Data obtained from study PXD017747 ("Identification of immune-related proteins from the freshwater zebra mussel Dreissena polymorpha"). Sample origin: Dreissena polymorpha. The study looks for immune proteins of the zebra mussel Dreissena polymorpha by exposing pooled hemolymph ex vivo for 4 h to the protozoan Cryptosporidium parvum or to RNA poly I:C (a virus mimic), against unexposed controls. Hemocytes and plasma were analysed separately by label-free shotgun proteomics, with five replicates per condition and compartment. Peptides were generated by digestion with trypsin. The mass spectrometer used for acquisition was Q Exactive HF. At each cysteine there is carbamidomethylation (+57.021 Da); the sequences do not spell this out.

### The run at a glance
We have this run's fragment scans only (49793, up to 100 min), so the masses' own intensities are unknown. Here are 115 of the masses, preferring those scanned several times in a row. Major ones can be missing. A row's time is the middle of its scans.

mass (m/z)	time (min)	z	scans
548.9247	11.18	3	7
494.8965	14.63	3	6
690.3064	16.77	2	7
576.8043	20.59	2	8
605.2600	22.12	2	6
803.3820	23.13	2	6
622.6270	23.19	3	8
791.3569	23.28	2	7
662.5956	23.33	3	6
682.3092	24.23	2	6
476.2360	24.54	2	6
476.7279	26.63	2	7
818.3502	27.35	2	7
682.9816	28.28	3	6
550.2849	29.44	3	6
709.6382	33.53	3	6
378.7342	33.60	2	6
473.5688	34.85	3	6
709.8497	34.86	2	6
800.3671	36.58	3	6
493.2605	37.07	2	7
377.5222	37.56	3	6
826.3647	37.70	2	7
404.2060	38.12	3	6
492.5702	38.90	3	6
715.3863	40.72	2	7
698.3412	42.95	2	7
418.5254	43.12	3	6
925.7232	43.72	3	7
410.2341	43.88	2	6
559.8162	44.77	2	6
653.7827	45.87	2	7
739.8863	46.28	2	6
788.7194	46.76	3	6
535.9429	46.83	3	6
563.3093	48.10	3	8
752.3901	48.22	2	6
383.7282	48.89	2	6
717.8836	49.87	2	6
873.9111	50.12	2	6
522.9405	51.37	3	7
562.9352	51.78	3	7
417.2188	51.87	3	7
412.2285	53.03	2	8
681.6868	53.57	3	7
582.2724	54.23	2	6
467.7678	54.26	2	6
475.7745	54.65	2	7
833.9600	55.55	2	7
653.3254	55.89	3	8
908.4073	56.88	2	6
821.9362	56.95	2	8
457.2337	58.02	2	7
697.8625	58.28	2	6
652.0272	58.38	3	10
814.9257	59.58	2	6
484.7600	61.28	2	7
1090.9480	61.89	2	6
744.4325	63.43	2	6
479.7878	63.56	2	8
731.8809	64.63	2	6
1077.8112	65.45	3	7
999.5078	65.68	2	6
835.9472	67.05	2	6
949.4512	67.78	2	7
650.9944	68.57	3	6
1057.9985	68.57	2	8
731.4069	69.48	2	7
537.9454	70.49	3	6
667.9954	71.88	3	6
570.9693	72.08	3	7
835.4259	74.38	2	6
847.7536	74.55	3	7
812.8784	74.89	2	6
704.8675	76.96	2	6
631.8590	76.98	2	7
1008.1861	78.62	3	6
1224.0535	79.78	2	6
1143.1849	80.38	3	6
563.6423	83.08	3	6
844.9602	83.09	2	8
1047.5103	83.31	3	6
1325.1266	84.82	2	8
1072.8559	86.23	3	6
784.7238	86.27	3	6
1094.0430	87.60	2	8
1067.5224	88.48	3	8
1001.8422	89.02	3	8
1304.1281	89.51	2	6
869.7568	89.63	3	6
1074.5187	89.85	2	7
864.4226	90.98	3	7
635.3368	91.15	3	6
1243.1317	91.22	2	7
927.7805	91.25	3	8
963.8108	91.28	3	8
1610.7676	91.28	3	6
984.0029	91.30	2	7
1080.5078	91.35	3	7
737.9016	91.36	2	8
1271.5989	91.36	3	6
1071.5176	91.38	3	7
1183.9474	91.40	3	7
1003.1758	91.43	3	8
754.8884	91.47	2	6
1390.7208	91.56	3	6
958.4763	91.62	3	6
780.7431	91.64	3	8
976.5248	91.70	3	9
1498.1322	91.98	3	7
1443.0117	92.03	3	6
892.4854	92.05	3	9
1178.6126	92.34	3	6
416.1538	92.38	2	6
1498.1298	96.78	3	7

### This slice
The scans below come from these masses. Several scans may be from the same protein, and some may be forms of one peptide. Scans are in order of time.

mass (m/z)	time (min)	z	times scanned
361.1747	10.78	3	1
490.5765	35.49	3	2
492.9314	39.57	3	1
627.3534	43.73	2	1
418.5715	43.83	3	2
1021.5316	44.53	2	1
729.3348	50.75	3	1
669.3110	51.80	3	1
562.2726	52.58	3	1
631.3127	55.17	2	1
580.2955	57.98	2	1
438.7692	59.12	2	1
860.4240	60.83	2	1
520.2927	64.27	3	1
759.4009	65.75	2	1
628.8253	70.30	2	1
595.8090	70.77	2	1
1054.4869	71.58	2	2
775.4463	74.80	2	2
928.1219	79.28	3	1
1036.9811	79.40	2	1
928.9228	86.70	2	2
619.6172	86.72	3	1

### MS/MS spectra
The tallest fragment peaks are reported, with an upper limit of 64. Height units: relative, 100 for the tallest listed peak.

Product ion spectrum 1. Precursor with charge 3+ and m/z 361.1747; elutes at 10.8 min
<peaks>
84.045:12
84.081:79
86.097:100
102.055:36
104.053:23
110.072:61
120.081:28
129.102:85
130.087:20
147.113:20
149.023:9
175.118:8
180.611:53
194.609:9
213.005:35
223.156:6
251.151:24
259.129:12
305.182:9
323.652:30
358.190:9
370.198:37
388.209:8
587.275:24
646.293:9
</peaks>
Fragment ions: y1 147.113, y3 305.182, b2 251.151, b3 388.209, b3 2+ 194.609, b4 2+ 259.129, b5 646.293, b5 2+ 323.652, y1-H2O 129.102, y1-NH3 130.087, b3-H2O 370.198, a2 223.156, Imm-E-H2O 84.045, Imm-K-NH3 84.081, Imm-L/I 86.097, Imm-E 102.055, Imm-M 104.053, Imm-H 110.072
Rank 1: HLHEEMGTK
Confidence: secure
Protein: Uncharacterized protein (DPMN_138220, A0A9D4JFE8)

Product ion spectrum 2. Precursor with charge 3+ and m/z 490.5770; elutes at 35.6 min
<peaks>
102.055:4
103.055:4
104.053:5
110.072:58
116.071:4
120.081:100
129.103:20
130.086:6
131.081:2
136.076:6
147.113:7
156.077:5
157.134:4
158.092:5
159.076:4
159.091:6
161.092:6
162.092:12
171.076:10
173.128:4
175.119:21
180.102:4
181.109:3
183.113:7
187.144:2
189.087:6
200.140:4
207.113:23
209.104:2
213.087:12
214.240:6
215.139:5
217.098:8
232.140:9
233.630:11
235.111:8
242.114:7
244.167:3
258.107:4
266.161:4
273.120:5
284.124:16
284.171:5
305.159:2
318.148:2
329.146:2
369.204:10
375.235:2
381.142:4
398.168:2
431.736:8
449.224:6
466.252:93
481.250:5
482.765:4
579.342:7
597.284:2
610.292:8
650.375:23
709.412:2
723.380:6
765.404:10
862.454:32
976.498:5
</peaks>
Fragment ions: y1 175.119, y2 232.140, y3 369.204, y4 466.252, y4 2+ 233.630, y5 579.342, y6 650.375, y7 765.404, y8 862.454, y8 2+ 431.736, y9 976.498, b2 235.111, y1-NH3 158.092, y4-NH3 449.224, b2-H2O 217.098, b3-H2O 318.148, a2 207.113, int(SA-CO) 131.081, int(SA) 159.076, int(ST-CO) 161.092, int(ST-H2O) 171.076, int(ST) 189.087, int(PD) 213.087, int(SAN) 273.120, int(PDA) 284.124, int(ANPD) 398.168, Imm-H 110.072, Imm-F 120.081
Rank 1: FSTSANPDAIPHGR
Confidence: secure
Protein: EGF-like domain-containing protein (DPMN_152553, A0A9D4J7F9)

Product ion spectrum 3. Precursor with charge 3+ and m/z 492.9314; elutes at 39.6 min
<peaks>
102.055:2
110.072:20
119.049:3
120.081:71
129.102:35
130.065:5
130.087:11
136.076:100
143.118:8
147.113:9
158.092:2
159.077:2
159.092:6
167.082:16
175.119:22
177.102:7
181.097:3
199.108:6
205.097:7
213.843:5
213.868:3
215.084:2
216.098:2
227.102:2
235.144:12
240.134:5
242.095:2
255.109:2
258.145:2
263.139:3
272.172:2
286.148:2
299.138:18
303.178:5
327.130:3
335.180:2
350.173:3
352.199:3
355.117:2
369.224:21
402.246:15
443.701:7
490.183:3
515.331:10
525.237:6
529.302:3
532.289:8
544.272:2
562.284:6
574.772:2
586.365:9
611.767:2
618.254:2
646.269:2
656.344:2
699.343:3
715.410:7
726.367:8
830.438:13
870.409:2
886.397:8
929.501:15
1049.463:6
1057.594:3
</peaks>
Fragment ions: y1 175.119, y2 303.178, y3 402.246, y4 515.331, y5 586.365, y6 715.410, y7 830.438, y8 929.501, y9 1057.594, y9 2+ 529.302, b2 205.097, y1-NH3 158.092, y2-NH3 286.148, a2 177.102, Imm-E 102.055, Imm-F 120.081
Rank 1: FGSQKVDEALVQR
Confidence: secure
Protein: Tryptophan--tRNA ligase, cytoplasmic (DPMN_097311, A0A9D4R5M3)

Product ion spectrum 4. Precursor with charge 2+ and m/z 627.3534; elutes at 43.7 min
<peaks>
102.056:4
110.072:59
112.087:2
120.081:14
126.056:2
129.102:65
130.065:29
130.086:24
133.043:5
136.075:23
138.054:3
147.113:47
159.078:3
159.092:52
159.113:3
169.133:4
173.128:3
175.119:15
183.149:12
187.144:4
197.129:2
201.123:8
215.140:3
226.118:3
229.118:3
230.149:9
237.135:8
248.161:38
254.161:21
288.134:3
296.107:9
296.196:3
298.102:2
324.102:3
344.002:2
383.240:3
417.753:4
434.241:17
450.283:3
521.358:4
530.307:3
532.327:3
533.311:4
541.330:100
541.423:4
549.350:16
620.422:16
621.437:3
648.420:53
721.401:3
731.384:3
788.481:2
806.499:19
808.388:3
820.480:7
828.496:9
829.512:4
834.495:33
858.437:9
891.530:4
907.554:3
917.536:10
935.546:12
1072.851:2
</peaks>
Fragment ions: y1 147.113, y2 248.161, y3 434.241, y4 533.311, y7 828.496, y9 2+ 541.330, b7 721.401, b8 820.480, y1-H2O 129.102, y1-NH3 130.086, y2-H2O 230.149, y9-H2O 2+ 532.327, int(PVV) 296.196, int(PRPV) 450.283, int(PRPVV) 549.350, int(PRPVVV) 648.420, Imm-R-NH3 112.087, Imm-W 159.092
Rank 1: GDPRPVVVWTK
Confidence: secure
Protein: Uncharacterized protein (DPMN_031592, A0A9D4M2L8)

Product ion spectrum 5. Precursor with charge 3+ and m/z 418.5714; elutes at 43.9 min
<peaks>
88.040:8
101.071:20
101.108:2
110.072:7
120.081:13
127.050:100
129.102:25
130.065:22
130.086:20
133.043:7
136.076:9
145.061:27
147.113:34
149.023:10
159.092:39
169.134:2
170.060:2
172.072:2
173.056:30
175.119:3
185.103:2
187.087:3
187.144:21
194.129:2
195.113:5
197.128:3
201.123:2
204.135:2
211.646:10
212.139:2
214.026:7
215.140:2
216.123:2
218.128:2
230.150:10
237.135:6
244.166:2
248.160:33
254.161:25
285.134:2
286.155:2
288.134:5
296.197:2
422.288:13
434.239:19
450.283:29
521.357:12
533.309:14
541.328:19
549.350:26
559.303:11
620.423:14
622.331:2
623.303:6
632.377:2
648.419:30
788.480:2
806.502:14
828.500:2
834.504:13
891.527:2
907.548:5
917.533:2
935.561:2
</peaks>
The same neutral mass as scan 4, in a different charge state and at about the same time. The peaks in common include scan 4's y1, y2, y3, y4, y7 and y9 2+.
Fragment ions: y1 147.113, y2 248.160, y3 434.239, y4 533.309, y5 632.377, y7 828.500, y9 2+ 541.328, b2 173.056, b6 622.331, y1-H2O 129.102, y1-NH3 130.086, y2-H2O 230.150, a2 145.061, int(PVV) 296.197, int(PRPV) 450.283, int(PRPVV) 549.350, int(PRPVVV) 648.419, Imm-D 88.040, Imm-K 101.108, Imm-W 159.092
Rank 1: GDPRPVVVWTK
Confidence: secure
Protein: Uncharacterized protein (DPMN_031592, A0A9D4M2L8)

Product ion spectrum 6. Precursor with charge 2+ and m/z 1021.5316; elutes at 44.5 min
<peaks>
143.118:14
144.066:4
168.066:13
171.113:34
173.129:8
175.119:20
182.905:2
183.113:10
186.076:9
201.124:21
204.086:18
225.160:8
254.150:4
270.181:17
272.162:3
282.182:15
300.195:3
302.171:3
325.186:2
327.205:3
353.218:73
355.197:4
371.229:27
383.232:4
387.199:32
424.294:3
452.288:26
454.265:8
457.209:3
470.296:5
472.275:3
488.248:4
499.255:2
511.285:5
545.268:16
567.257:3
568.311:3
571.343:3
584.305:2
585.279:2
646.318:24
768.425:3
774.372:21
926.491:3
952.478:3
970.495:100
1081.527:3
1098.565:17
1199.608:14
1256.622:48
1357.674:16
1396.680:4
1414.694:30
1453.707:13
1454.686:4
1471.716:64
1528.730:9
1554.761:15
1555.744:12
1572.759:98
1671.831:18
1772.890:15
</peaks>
Fragment ions: y1 175.119, y3 387.199, y4 488.248, y5 545.268, y6 646.318, y7 774.372, y9 970.495, y10 1098.565, y11 1199.608, y12 1256.622, y13 1357.674, y14 1414.694, y15 1471.716, y16 1572.759, y17 1671.831, y18 1772.890, b2 171.113, b3 270.181, b4 371.229, b5 470.296, b6 571.343, y9-H2O 952.478, y10-NH3 1081.527, y14-H2O 1396.680, y15-H2O 1453.707, y15-NH3 1454.686, y16-H2O 1554.761, y16-NH3 1555.744, b4-H2O 353.218, b5-H2O 452.288, b9-H2O 768.425, b11-H2O 926.491, a2 143.118, int(VT-CO) 173.129, int(VT-H2O) 183.113, int(VT) 201.124, int(VVT-H2O) 282.182, int(VVT) 300.195, int(TVT) 302.171, int(QPV) 325.186, int(PVQTGT) 584.305
Rank 1: AVVTVTGGTGTQPVQTGTPDR
Confidence: favoured

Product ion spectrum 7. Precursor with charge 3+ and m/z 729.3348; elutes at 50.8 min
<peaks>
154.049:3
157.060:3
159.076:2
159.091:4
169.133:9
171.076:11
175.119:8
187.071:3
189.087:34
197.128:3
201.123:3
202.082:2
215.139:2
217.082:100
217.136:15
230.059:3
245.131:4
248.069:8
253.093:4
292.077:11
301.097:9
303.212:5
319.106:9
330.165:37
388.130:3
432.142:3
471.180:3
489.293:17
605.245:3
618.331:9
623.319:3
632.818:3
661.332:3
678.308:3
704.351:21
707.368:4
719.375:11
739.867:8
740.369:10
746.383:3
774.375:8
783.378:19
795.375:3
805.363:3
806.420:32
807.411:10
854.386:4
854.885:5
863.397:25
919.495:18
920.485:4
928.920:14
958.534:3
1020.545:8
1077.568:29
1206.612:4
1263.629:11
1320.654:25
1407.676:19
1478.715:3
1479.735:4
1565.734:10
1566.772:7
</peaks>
Fragment ions: y2 303.212, y3 489.293, y4 618.331, y5 719.375, y6 806.420, y7 919.495, y8 1020.545, y9 1077.568, y10 1206.612, y11 1263.629, y12 1320.654, y13 1407.676, y13 2+ 704.351, y14 1478.715, y14 2+ 739.867, y15 1565.734, y15 2+ 783.378, y16 2+ 863.397, y17 2+ 928.920, b2 217.082, b3 330.165, y11-H2O 2+ 623.319, y15-H2O 2+ 774.375, y16-H2O 2+ 854.386, y16-NH3 2+ 854.885, a2 189.087, int(SA) 159.076, int(GE) 187.071, int(TL-H2O) 197.128, int(LS) 201.123, int(SGG) 202.082, int(TL) 215.139, int(IM-CO) 217.136, int(CS-H2O) 230.059, int(IM) 245.131, int(CS) 248.069, int(MC) 292.077, int(CSA-H2O) 301.097, int(CSA) 319.106, Imm-W 159.091, y14 2+ iso1 740.369
Rank 1: SEIMCSASGGEGTLSTEWRK
Confidence: secure
Protein: Uncharacterized protein (DPMN_031592, A0A9D4M2L8)

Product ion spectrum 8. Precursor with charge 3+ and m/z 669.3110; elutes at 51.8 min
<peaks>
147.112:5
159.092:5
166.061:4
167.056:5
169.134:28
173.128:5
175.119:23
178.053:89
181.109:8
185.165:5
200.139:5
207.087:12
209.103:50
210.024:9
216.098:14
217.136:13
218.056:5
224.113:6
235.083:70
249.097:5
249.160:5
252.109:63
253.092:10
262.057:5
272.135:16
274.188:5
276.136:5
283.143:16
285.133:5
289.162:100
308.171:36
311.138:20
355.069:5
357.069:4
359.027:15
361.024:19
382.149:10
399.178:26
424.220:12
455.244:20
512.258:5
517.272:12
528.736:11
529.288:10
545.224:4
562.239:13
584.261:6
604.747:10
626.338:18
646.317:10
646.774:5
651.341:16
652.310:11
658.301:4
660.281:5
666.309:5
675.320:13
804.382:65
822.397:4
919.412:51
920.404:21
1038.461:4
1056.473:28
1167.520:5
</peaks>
Fragment ions: no assignments
Rank 1: no confident match

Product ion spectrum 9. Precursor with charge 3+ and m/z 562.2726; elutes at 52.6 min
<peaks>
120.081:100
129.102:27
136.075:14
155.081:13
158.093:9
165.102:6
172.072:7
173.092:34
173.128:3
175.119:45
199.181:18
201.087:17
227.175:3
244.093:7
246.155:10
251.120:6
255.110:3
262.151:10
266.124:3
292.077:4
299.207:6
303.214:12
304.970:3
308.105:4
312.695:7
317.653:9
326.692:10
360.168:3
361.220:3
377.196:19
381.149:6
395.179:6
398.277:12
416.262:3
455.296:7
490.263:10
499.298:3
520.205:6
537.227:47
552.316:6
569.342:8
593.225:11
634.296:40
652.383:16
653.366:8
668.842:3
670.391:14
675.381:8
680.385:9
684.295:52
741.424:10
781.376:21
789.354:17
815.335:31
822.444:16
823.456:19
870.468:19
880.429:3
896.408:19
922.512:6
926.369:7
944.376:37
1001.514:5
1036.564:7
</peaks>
Fragment ions: y1 175.119, y2 246.155, y3 377.196, y4 537.227, y5 684.295, y6 815.335, y7 944.376, b3 299.207, b4 398.277, b5 455.296, b6 569.342, b7 670.391, b8 741.424, b9 870.468, b10 1001.514, y1-NH3 158.093, y3-NH3 360.168, y4-NH3 520.205, y7-H2O 926.369, b6-NH3 552.316, b7-H2O 652.383, b7-NH3 653.366, b7-H2O 2+ 326.692, int(TA-H2O) 155.081, int(GN) 172.072, int(TA) 173.092, int(AE) 201.087, int(CM) 292.077, int(FC) 308.105, Imm-F 120.081
Rank 1: KAVVGNTAEMFCMAR
Confidence: secure
Protein: Uncharacterized protein (DPMN_031592, A0A9D4M2L8)

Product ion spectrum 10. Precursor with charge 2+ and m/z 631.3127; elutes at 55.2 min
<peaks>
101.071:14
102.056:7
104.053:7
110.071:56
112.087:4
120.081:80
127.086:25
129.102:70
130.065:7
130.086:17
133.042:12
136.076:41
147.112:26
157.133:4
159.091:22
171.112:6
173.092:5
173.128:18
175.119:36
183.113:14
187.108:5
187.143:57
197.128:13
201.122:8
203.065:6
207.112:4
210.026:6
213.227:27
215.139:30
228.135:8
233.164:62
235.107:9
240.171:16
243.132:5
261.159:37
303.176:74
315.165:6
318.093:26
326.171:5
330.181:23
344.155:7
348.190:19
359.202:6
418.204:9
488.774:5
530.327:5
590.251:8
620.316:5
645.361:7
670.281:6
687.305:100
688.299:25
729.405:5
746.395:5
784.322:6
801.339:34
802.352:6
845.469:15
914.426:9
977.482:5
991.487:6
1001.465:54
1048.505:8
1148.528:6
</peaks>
Fragment ions: y1 175.119, y2 303.176, y3 418.204, y5 590.251, y6 687.305, y6 2+ 344.155, y7 801.339, y8 914.426, y9 1001.465, y10 1148.528, b2 261.159, b3 348.190, y6-NH3 670.281, y7-NH3 784.322, b3-H2O 330.181, a2 233.164, int(SL-CO) 173.128, int(SL-H2O) 183.113, int(SL) 201.122, int(FS-CO) 207.112, int(LN) 228.135, int(FS) 235.107, int(SLN) 315.165, Imm-Q 101.071, Imm-R-NH3 112.087, Imm-F 120.081
Rank 1: IFSLNPGDDQR
Confidence: secure
Protein: Uncharacterized protein (DPMN_005101, A0A9D4MPN3)

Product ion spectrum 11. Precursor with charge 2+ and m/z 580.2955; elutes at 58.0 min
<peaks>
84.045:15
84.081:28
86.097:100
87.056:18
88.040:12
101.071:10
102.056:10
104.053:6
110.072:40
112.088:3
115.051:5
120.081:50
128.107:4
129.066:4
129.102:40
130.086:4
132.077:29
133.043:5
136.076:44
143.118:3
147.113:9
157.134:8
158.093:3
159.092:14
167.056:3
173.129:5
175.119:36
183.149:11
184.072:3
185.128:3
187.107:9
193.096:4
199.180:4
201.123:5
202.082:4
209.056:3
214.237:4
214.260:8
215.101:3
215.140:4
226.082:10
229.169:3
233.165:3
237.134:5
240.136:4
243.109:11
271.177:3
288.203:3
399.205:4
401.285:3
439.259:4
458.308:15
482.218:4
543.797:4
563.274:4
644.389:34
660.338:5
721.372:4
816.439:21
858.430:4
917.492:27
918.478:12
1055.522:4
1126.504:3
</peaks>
Fragment ions: y1 175.119, y2 288.203, y3 401.285, y4 458.308, y5 644.389, y7 816.439, y8 917.492, b2 243.109, y1-NH3 158.093, y2-NH3 271.177, b2-NH3 226.082, a1 87.056, Imm-Q-NH3 84.045, Imm-L/I 86.097, Imm-D 88.040, Imm-Q 101.071, Imm-R-NH3 112.088, Imm-W 159.092
Rank 1: NQTGDWGLIR
Confidence: secure
Protein: Uncharacterized protein (DPMN_005101, A0A9D4MPN3)

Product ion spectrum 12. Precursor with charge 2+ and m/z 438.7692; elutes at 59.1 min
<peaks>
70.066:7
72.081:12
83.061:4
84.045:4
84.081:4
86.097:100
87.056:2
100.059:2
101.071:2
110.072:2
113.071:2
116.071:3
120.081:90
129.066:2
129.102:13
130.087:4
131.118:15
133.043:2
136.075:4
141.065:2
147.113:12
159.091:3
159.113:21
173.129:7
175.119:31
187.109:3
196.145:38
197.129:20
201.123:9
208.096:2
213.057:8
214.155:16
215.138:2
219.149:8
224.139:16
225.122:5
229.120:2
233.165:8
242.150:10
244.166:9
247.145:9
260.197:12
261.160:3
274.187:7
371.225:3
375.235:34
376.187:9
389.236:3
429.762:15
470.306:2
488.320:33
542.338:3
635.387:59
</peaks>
Fragment ions: y1 175.119, y2 274.187, y3 375.235, y4 488.320, y5 635.387, b2 242.150, y4-H2O 470.306, b2-H2O 224.139, b2-NH3 225.122, a1 101.071, a2 214.155, precursor-H2O 2+ 429.762, int(TV-CO) 173.129, int(LT-H2O) 197.129, int(TV) 201.123, int(LT) 215.138, int(LF-CO) 233.165, int(LF) 261.160, Imm-V 72.081, Imm-Q-NH3 84.045, Imm-L/I 86.097, Imm-F 120.081
Rank 1: QLFLTVR
Confidence: secure
Protein: Uncharacterized protein (DPMN_031592, A0A9D4M2L8)

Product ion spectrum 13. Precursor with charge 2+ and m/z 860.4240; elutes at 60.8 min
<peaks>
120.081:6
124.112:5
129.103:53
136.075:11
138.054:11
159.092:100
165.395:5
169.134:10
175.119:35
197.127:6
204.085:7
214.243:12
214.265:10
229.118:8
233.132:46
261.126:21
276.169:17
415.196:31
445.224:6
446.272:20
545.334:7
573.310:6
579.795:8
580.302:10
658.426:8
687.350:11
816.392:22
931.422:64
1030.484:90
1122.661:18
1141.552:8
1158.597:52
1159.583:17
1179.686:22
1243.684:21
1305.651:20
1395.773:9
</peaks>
Fragment ions: y1 175.119, y5 573.310, y6 687.350, y7 816.392, y8 931.422, y9 1030.484, y10 2+ 579.795, y11 1305.651, b2 229.118, b3 415.196, y10-NH3 1141.552, int(FK) 276.169, Imm-F 120.081, Imm-W 159.092
Rank 1: IDWFKVDENGNQVR
Confidence: secure
Protein: Uncharacterized protein (DPMN_031592, A0A9D4M2L8)

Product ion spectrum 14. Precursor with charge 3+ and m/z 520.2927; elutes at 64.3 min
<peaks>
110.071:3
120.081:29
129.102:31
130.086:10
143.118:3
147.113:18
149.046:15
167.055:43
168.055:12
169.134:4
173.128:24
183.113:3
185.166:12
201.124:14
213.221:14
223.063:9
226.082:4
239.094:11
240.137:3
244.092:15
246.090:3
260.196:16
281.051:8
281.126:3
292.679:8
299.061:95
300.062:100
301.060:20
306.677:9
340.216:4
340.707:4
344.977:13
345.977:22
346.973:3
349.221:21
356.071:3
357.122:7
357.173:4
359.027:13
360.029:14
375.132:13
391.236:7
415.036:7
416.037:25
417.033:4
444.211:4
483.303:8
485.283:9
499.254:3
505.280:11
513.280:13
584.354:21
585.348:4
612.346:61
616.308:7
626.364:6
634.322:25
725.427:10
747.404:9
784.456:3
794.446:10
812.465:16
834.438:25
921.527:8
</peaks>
Fragment ions: y1 147.113, y2 260.196, y3 391.236, y4 505.280, y5 634.322, y6 747.404, y7 834.438, b4 483.303, b5 612.346, b5 2+ 306.677, b6 725.427, b7 812.465, y1-H2O 129.102, y1-NH3 130.086, y5-H2O 616.308, b7-H2O 794.446, a2 185.166, a5 584.354, int(ENM-H2O) 357.122, int(ENM) 375.132, int(NELS) 444.211, int(LRNE) 513.280
Rank 1: VLRNELSIENMLK
Confidence: secure
Protein: Uncharacterized protein (DPMN_138220, A0A9D4JFE8)

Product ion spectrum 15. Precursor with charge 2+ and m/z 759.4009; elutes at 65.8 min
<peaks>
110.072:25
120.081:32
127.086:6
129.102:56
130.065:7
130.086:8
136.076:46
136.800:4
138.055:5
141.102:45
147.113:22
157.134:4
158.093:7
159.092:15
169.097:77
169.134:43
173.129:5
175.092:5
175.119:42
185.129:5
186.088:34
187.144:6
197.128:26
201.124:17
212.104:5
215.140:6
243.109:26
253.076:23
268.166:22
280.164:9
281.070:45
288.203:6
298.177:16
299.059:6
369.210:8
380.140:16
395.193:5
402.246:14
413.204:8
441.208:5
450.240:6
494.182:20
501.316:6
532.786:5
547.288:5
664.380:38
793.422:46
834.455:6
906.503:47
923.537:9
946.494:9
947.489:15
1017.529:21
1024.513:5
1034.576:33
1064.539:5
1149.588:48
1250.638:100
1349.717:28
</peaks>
Fragment ions: y1 175.119, y2 288.203, y3 402.246, y4 501.316, y5 664.380, y6 793.422, y7 906.503, y9 1149.588, y10 1250.638, y11 1349.717, b2 169.097, b3 268.166, b4 369.210, y1-NH3 158.093, y8-NH3 1017.529, a2 141.102, int(PV-CO) 169.134, int(VT-CO) 173.129, int(PV) 197.128, int(VT) 201.124, int(PVT-H2O) 280.164, int(PVT) 298.177, int(PVTD) 413.204, Imm-Y 136.076
Rank 1: APVTDQLEYVNLR
Confidence: secure
Protein: Peptidase S1 domain-containing protein (DPMN_181289, A0A9D4DF04)

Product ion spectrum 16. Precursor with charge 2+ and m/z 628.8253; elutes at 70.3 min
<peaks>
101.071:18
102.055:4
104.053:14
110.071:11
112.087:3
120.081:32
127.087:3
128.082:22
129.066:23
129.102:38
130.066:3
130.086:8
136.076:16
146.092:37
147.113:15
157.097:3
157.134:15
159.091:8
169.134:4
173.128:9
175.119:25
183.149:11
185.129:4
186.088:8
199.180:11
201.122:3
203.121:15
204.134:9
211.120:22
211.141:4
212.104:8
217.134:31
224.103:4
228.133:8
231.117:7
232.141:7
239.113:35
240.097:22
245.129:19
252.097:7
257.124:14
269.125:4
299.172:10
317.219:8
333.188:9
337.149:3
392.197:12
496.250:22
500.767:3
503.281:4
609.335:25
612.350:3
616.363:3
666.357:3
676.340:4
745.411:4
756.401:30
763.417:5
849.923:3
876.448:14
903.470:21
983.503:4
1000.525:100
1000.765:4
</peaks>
Fragment ions: y1 175.119, y2 232.141, y3 333.188, y4 496.250, y5 609.335, y6 756.401, y7 903.470, y8 1000.525, y8 2+ 500.767, b2 257.124, y8-NH3 983.503, b2-H2O 239.113, b2-NH3 240.097, b3-NH3 337.149, a1 101.071, int(PF-CO) 217.134, int(PF) 245.129, int(PFF) 392.197, Imm-R-NH3 112.087, Imm-F 120.081, Imm-Y 136.076
Rank 1: QQPFFLYTGR
Confidence: secure
Protein: Tryptophan--tRNA ligase, cytoplasmic (DPMN_097311, A0A9D4R5M3)
Probable co-eluting peptide: NGPLMELGEIGK/2 at m/z 629.33, with y1 147.113, y2 204.134, b3 269.125, y3 317.219, y5 503.281, y6 616.363, y7 745.411, y8 876.448

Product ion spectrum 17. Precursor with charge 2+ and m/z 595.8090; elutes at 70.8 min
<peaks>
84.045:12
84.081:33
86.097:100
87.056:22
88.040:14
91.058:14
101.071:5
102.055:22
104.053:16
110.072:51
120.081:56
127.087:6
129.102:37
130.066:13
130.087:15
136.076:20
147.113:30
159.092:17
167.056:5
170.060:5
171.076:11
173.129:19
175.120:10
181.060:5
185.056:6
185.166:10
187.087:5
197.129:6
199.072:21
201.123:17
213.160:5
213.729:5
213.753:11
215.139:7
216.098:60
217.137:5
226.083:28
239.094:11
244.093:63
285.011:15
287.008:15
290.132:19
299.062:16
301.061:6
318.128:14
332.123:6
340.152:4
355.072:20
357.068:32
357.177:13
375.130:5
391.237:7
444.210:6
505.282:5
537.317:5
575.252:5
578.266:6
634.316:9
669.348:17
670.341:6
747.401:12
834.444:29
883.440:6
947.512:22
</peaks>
Relative to scan 14, the neutral mass is about 368.25 Da lighter. Shared peaks include scan 14's y1, y3, y4, y5, y6 and y7. Shifted by that mass: that scan's b5 to 244.093 (b2 here), b6 to 357.177 (b3 here), b7 to 444.210 (b4 here).
Fragment ions: y1 147.113, y3 391.237, y4 505.282, y5 634.316, y6 747.401, y7 834.444, y8 947.512, b2 244.093, b3 357.177, b4 444.210, y1-H2O 129.102, y1-NH3 130.087, b2-H2O 226.083, b3-NH3 340.152, a1 87.056, a2 216.098, int(LS-CO) 173.129, int(LS) 201.123, int(ENM) 375.130, Imm-E-H2O 84.045, Imm-K-NH3 84.081, Imm-L/I 86.097, Imm-E 102.055, Imm-M 104.053
Rank 1: NELSIENMLK
Confidence: secure
Protein: Uncharacterized protein (DPMN_138220, A0A9D4JFE8)

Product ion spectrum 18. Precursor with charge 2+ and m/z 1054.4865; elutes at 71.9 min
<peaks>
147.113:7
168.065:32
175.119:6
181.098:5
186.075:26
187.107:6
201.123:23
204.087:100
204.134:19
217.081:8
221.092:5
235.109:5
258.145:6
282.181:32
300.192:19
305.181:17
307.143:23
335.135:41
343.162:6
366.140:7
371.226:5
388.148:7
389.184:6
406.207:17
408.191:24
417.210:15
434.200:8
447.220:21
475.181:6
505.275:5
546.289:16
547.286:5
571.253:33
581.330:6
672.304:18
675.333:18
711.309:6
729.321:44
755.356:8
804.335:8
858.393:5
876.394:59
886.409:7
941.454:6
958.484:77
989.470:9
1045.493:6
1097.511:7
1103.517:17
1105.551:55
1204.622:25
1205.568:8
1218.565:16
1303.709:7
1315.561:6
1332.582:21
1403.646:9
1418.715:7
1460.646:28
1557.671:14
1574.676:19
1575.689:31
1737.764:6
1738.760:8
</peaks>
Fragment ions: y1 147.113, y2 307.143, y3 408.191, y4 571.253, y5 672.304, y6 729.321, y7 876.394, y8 989.470, y9 1103.517, y10 1218.565, y11 1332.582, y12 1403.646, y13 1460.646, y14 1574.676, y15 1737.764, b2 201.123, b3 300.192, b4 371.226, y6-H2O 711.309, y7-H2O 858.393, y11-NH3 1315.561, y14-NH3 1557.671, b3-H2O 282.181, precursor-H2O 2+ 1045.493, int(SVA) 258.145, int(DNI) 343.162, y15 iso1 1738.760
Rank 1: LSVAYNGANDNIFGTYTCK
Confidence: probable
Protein: a variant or close relative of Uncharacterized protein (DPMN_031592, A0A9D4M2L8)
Probable co-eluting peptide: YGNVVELQCDEGYYLTGK/2 at m/z 1054.49, with y2 204.134, b2 221.092, y3 305.181, b3 335.135, b4 434.200, y5 581.330, y13 1575.689

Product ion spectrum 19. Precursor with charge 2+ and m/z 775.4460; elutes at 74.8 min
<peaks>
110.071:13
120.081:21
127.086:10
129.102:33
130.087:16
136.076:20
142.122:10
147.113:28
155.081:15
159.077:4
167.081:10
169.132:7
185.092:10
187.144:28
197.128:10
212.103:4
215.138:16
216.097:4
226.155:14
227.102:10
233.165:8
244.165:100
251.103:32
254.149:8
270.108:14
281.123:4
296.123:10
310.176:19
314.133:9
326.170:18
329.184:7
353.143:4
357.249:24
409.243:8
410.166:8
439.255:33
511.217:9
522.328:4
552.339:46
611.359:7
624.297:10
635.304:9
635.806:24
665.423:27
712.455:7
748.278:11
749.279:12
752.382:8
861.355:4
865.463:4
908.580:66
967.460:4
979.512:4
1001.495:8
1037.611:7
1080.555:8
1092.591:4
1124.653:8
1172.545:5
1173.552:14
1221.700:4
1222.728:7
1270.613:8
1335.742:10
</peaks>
Fragment ions: y1 147.113, y2 244.165, y3 357.249, y6 712.455, y8 908.580, y9 1037.611, y10 1124.653, y11 1221.700, y11 2+ 611.359, y13 1335.742, b2 215.138, b4 329.184, b10 967.460, b11 1080.555, y1-H2O 129.102, y1-NH3 130.087, y2-H2O 226.155, b2-H2O 197.128, b3-H2O 254.149, b7-H2O 624.297, a2 187.144, int(GGP) 212.103, int(TGG) 216.097, int(PSE-H2O) 296.123, int(PSE) 314.133, int(EPV) 326.170, int(PVEL) 439.255, int(PVELI) 552.339, int(PVELII) 665.423
Rank 1: LTGGPSEPVELIIPK
Confidence: secure
Protein: Uncharacterized protein (DPMN_031592, A0A9D4M2L8)

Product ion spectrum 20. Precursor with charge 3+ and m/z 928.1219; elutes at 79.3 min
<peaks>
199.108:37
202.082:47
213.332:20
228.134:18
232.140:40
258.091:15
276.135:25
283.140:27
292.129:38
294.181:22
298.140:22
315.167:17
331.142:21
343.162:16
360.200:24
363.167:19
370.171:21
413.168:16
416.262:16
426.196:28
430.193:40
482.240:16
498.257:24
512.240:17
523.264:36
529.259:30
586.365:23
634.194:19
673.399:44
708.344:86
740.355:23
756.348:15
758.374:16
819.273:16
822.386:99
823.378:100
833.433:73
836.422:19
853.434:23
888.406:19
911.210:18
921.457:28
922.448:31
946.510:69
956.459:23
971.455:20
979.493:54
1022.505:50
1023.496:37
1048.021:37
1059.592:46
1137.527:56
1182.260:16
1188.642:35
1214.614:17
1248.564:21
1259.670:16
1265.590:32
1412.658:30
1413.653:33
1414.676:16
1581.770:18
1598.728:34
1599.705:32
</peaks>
Fragment ions: y2 232.140, y3 360.200, y4 523.264, y6 708.344, y7 822.386, b2 202.082, b3 315.167, b4 430.193, b5 529.259, b7 758.374, b3-NH3 298.140, b4-NH3 413.168, b5-NH3 512.240, b7-H2O 740.355, precursor-NH3 3+ 922.448, int(NLD) 343.162, int(PTIGE) 498.257
Rank 1: SNLDVQTIPTIGEFQDTTNGQYQGR
Confidence: probable
Protein: Uncharacterized protein (DPMN_031592, A0A9D4M2L8)

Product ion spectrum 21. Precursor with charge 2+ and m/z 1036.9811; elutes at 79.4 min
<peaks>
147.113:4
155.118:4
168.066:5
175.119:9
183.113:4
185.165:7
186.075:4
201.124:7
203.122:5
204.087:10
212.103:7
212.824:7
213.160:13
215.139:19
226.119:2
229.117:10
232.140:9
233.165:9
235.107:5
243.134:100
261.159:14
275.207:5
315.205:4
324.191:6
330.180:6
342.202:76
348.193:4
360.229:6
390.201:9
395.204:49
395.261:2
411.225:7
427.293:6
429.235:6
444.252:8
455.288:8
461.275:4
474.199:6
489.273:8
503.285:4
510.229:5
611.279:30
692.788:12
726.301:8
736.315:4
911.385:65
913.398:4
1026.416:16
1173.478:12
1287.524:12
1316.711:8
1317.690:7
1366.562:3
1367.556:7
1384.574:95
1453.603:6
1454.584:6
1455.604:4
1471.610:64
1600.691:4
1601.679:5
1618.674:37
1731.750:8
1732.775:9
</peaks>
Fragment ions: y1 175.119, y2 232.140, y3 395.204, y4 510.229, y5 611.279, y6 726.301, y8 911.385, y9 1026.416, y10 1173.478, y11 1287.524, y12 1384.574, y12 2+ 692.788, y13 1471.610, y13 2+ 736.315, y14 1618.674, y15 1731.750, b2 243.134, b3 342.202, b4 455.288, y12-H2O 1366.562, y12-NH3 1367.556, y13-H2O 1453.603, y13-NH3 1454.584, b3-H2O 324.191, a2 215.139, a4 427.293, int(VL-CO) 185.165, int(EV-CO) 201.124, int(PN) 212.103, int(VL) 213.160, int(EV) 229.117, int(LF-CO) 233.165, int(FS) 235.107, int(LF) 261.159, int(LFS-H2O) 330.180, int(LFS) 348.193, int(VLF) 360.229, int(PNFD) 474.199, int(EVLF) 489.273
Rank 1: LEVLFSPNFDGQDTDYGR
Confidence: secure
Protein: Uncharacterized protein (DPMN_031592, A0A9D4M2L8)

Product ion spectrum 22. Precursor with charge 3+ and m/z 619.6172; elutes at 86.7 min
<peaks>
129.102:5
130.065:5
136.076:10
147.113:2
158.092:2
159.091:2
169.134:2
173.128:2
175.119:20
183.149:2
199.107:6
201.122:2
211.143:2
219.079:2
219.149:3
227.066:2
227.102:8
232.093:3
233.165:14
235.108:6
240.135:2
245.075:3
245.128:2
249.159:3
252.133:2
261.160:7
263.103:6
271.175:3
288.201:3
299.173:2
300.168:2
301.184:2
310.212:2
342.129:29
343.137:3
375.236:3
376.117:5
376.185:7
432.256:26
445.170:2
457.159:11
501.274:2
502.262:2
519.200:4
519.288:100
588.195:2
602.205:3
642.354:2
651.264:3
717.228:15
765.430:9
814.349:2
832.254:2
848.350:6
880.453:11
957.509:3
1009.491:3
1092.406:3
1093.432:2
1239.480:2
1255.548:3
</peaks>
Fragment ions: y1 175.119, y2 288.201, y3 375.236, y4 432.256, y5 519.288, y7 765.430, y8 880.453, y9 1009.491, y11 1255.548, b2 261.160, b3 376.185, b7 848.350, b9 1092.406, b10 1239.480, y1-NH3 158.092, y2-NH3 271.175, y5-H2O 501.274, y5-NH3 502.262, a2 233.165, int(SL-CO) 173.128, int(PE-CO) 199.107, int(SL) 201.122, int(ED-H2O) 227.066, int(PE) 227.102, int(SGS) 232.093, int(FD-CO) 235.108, int(ED) 245.075, int(FD) 263.103, int(DPE) 342.129, int(EDM) 376.117, int(DPED) 457.159
Rank 1: LFDPEDMEDFVSGSLR
Confidence: secure
Protein: Uncharacterized protein (DPMN_178346, A0A9D4EF11)

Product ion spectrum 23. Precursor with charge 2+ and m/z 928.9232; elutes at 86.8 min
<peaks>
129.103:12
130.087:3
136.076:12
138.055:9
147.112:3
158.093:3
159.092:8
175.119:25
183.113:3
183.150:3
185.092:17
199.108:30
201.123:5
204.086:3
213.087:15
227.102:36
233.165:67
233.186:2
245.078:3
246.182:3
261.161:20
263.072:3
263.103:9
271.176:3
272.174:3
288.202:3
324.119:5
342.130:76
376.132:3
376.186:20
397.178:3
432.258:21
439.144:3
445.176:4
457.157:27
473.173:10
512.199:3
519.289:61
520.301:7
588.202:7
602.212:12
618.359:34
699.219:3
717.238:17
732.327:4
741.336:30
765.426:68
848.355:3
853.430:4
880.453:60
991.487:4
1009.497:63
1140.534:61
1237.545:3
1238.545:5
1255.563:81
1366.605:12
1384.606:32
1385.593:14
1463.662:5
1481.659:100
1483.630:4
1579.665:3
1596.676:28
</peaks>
Same neutral mass as scan 22, in a different charge state and at about the same time. Shared peaks include scan 22's y1, y2, y4, y5, y7, y8, y9 and y11.
Fragment ions: y1 175.119, y2 288.202, y4 432.258, y5 519.289, y6 618.359, y7 765.426, y8 880.453, y9 1009.497, y10 1140.534, y11 1255.563, y12 1384.606, y13 1481.659, y13 2+ 741.336, y14 1596.676, b2 261.161, b3 376.186, b7 848.355, y1-NH3 158.093, y2-NH3 271.176, y9-H2O 991.487, y11-H2O 1237.545, y11-NH3 1238.545, y12-H2O 1366.605, y13-H2O 1463.662, y13-H2O 2+ 732.327, y14-NH3 1579.665, a2 233.165, int(SL-H2O) 183.113, int(DP-CO) 185.092, int(PE-CO) 199.108, int(SL) 201.123, int(DP) 213.087, int(PE) 227.102, int(ED) 245.078, int(FD) 263.103, int(DPE-H2O) 324.119, int(DPE) 342.130, int(DPED) 457.157, int(PEDM) 473.173, int(PEDME) 602.212, int(PEDMED) 717.238
Rank 1: LFDPEDMEDFVSGSLR
Confidence: secure
Protein: Uncharacterized protein (DPMN_178346, A0A9D4EF11)

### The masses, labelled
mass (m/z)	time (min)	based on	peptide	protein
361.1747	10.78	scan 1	HLHEEMGTK	Uncharacterized protein (A0A9D4JFE8)
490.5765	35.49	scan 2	FSTSANPDAIPHGR	EGF-like domain-containing protein (A0A9D4J7F9)
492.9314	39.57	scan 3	FGSQKVDEALVQR	Tryptophan--tRNA ligase, cytoplasmic (A0A9D4R5M3)
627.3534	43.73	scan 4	GDPRPVVVWTK	Uncharacterized protein (A0A9D4M2L8)
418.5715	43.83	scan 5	GDPRPVVVWTK	Uncharacterized protein (A0A9D4M2L8)
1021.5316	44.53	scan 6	AVVTVTGGTGTQPVQTGTPDR (uncertain)	-
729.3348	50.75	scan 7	SEIMCSASGGEGTLSTEWRK	Uncharacterized protein (A0A9D4M2L8)
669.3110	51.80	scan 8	unknown	-
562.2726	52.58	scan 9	KAVVGNTAEMFCMAR	Uncharacterized protein (A0A9D4M2L8)
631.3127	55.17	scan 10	IFSLNPGDDQR	Uncharacterized protein (A0A9D4MPN3)
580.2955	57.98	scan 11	NQTGDWGLIR	Uncharacterized protein (A0A9D4MPN3)
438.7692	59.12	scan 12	QLFLTVR	Uncharacterized protein (A0A9D4M2L8)
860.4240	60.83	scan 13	IDWFKVDENGNQVR	Uncharacterized protein (A0A9D4M2L8)
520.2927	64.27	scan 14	VLRNELSIENMLK	Uncharacterized protein (A0A9D4JFE8)
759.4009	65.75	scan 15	APVTDQLEYVNLR	Peptidase S1 domain-containing protein (A0A9D4DF04)
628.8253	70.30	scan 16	QQPFFLYTGR	Tryptophan--tRNA ligase, cytoplasmic (A0A9D4R5M3)
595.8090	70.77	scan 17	NELSIENMLK	Uncharacterized protein (A0A9D4JFE8)
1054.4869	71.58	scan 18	LSVAYNGANDNIFGTYTCK	a variant or close relative of Uncharacterized protein (A0A9D4M2L8)
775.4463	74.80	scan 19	LTGGPSEPVELIIPK	Uncharacterized protein (A0A9D4M2L8)
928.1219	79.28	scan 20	SNLDVQTIPTIGEFQDTTNGQYQGR	Uncharacterized protein (A0A9D4M2L8)
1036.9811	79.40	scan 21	LEVLFSPNFDGQDTDYGR	Uncharacterized protein (A0A9D4M2L8)
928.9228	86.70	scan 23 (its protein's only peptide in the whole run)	LFDPEDMEDFVSGSLR	Uncharacterized protein (A0A9D4EF11) (rests on one peptide)
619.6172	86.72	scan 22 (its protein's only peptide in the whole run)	LFDPEDMEDFVSGSLR	Uncharacterized protein (A0A9D4EF11) (rests on one peptide)

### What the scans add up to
- Scans 1, 14 and 17: 3 peptides of Uncharacterized protein (DPMN_138220, A0A9D4JFE8). These scans cover residues 41-53 and 107-115 of its 156 residues.
- Scans 3 and 16: 2 peptides of Tryptophan--tRNA ligase, cytoplasmic (DPMN_097311, A0A9D4R5M3). These scans cover residues 46-58 and 92-101 of its 409 residues.
- Scans 4, 5, 7, 9, 12, 13, 18, 19, 20 and 21: 9 peptides of Uncharacterized protein (DPMN_031592, A0A9D4M2L8) or of its close relatives.
- Scans 10 and 11: 2 peptides of Uncharacterized protein (DPMN_005101, A0A9D4MPN3). These scans cover residues 68-78 and 84-93 of its 396 residues.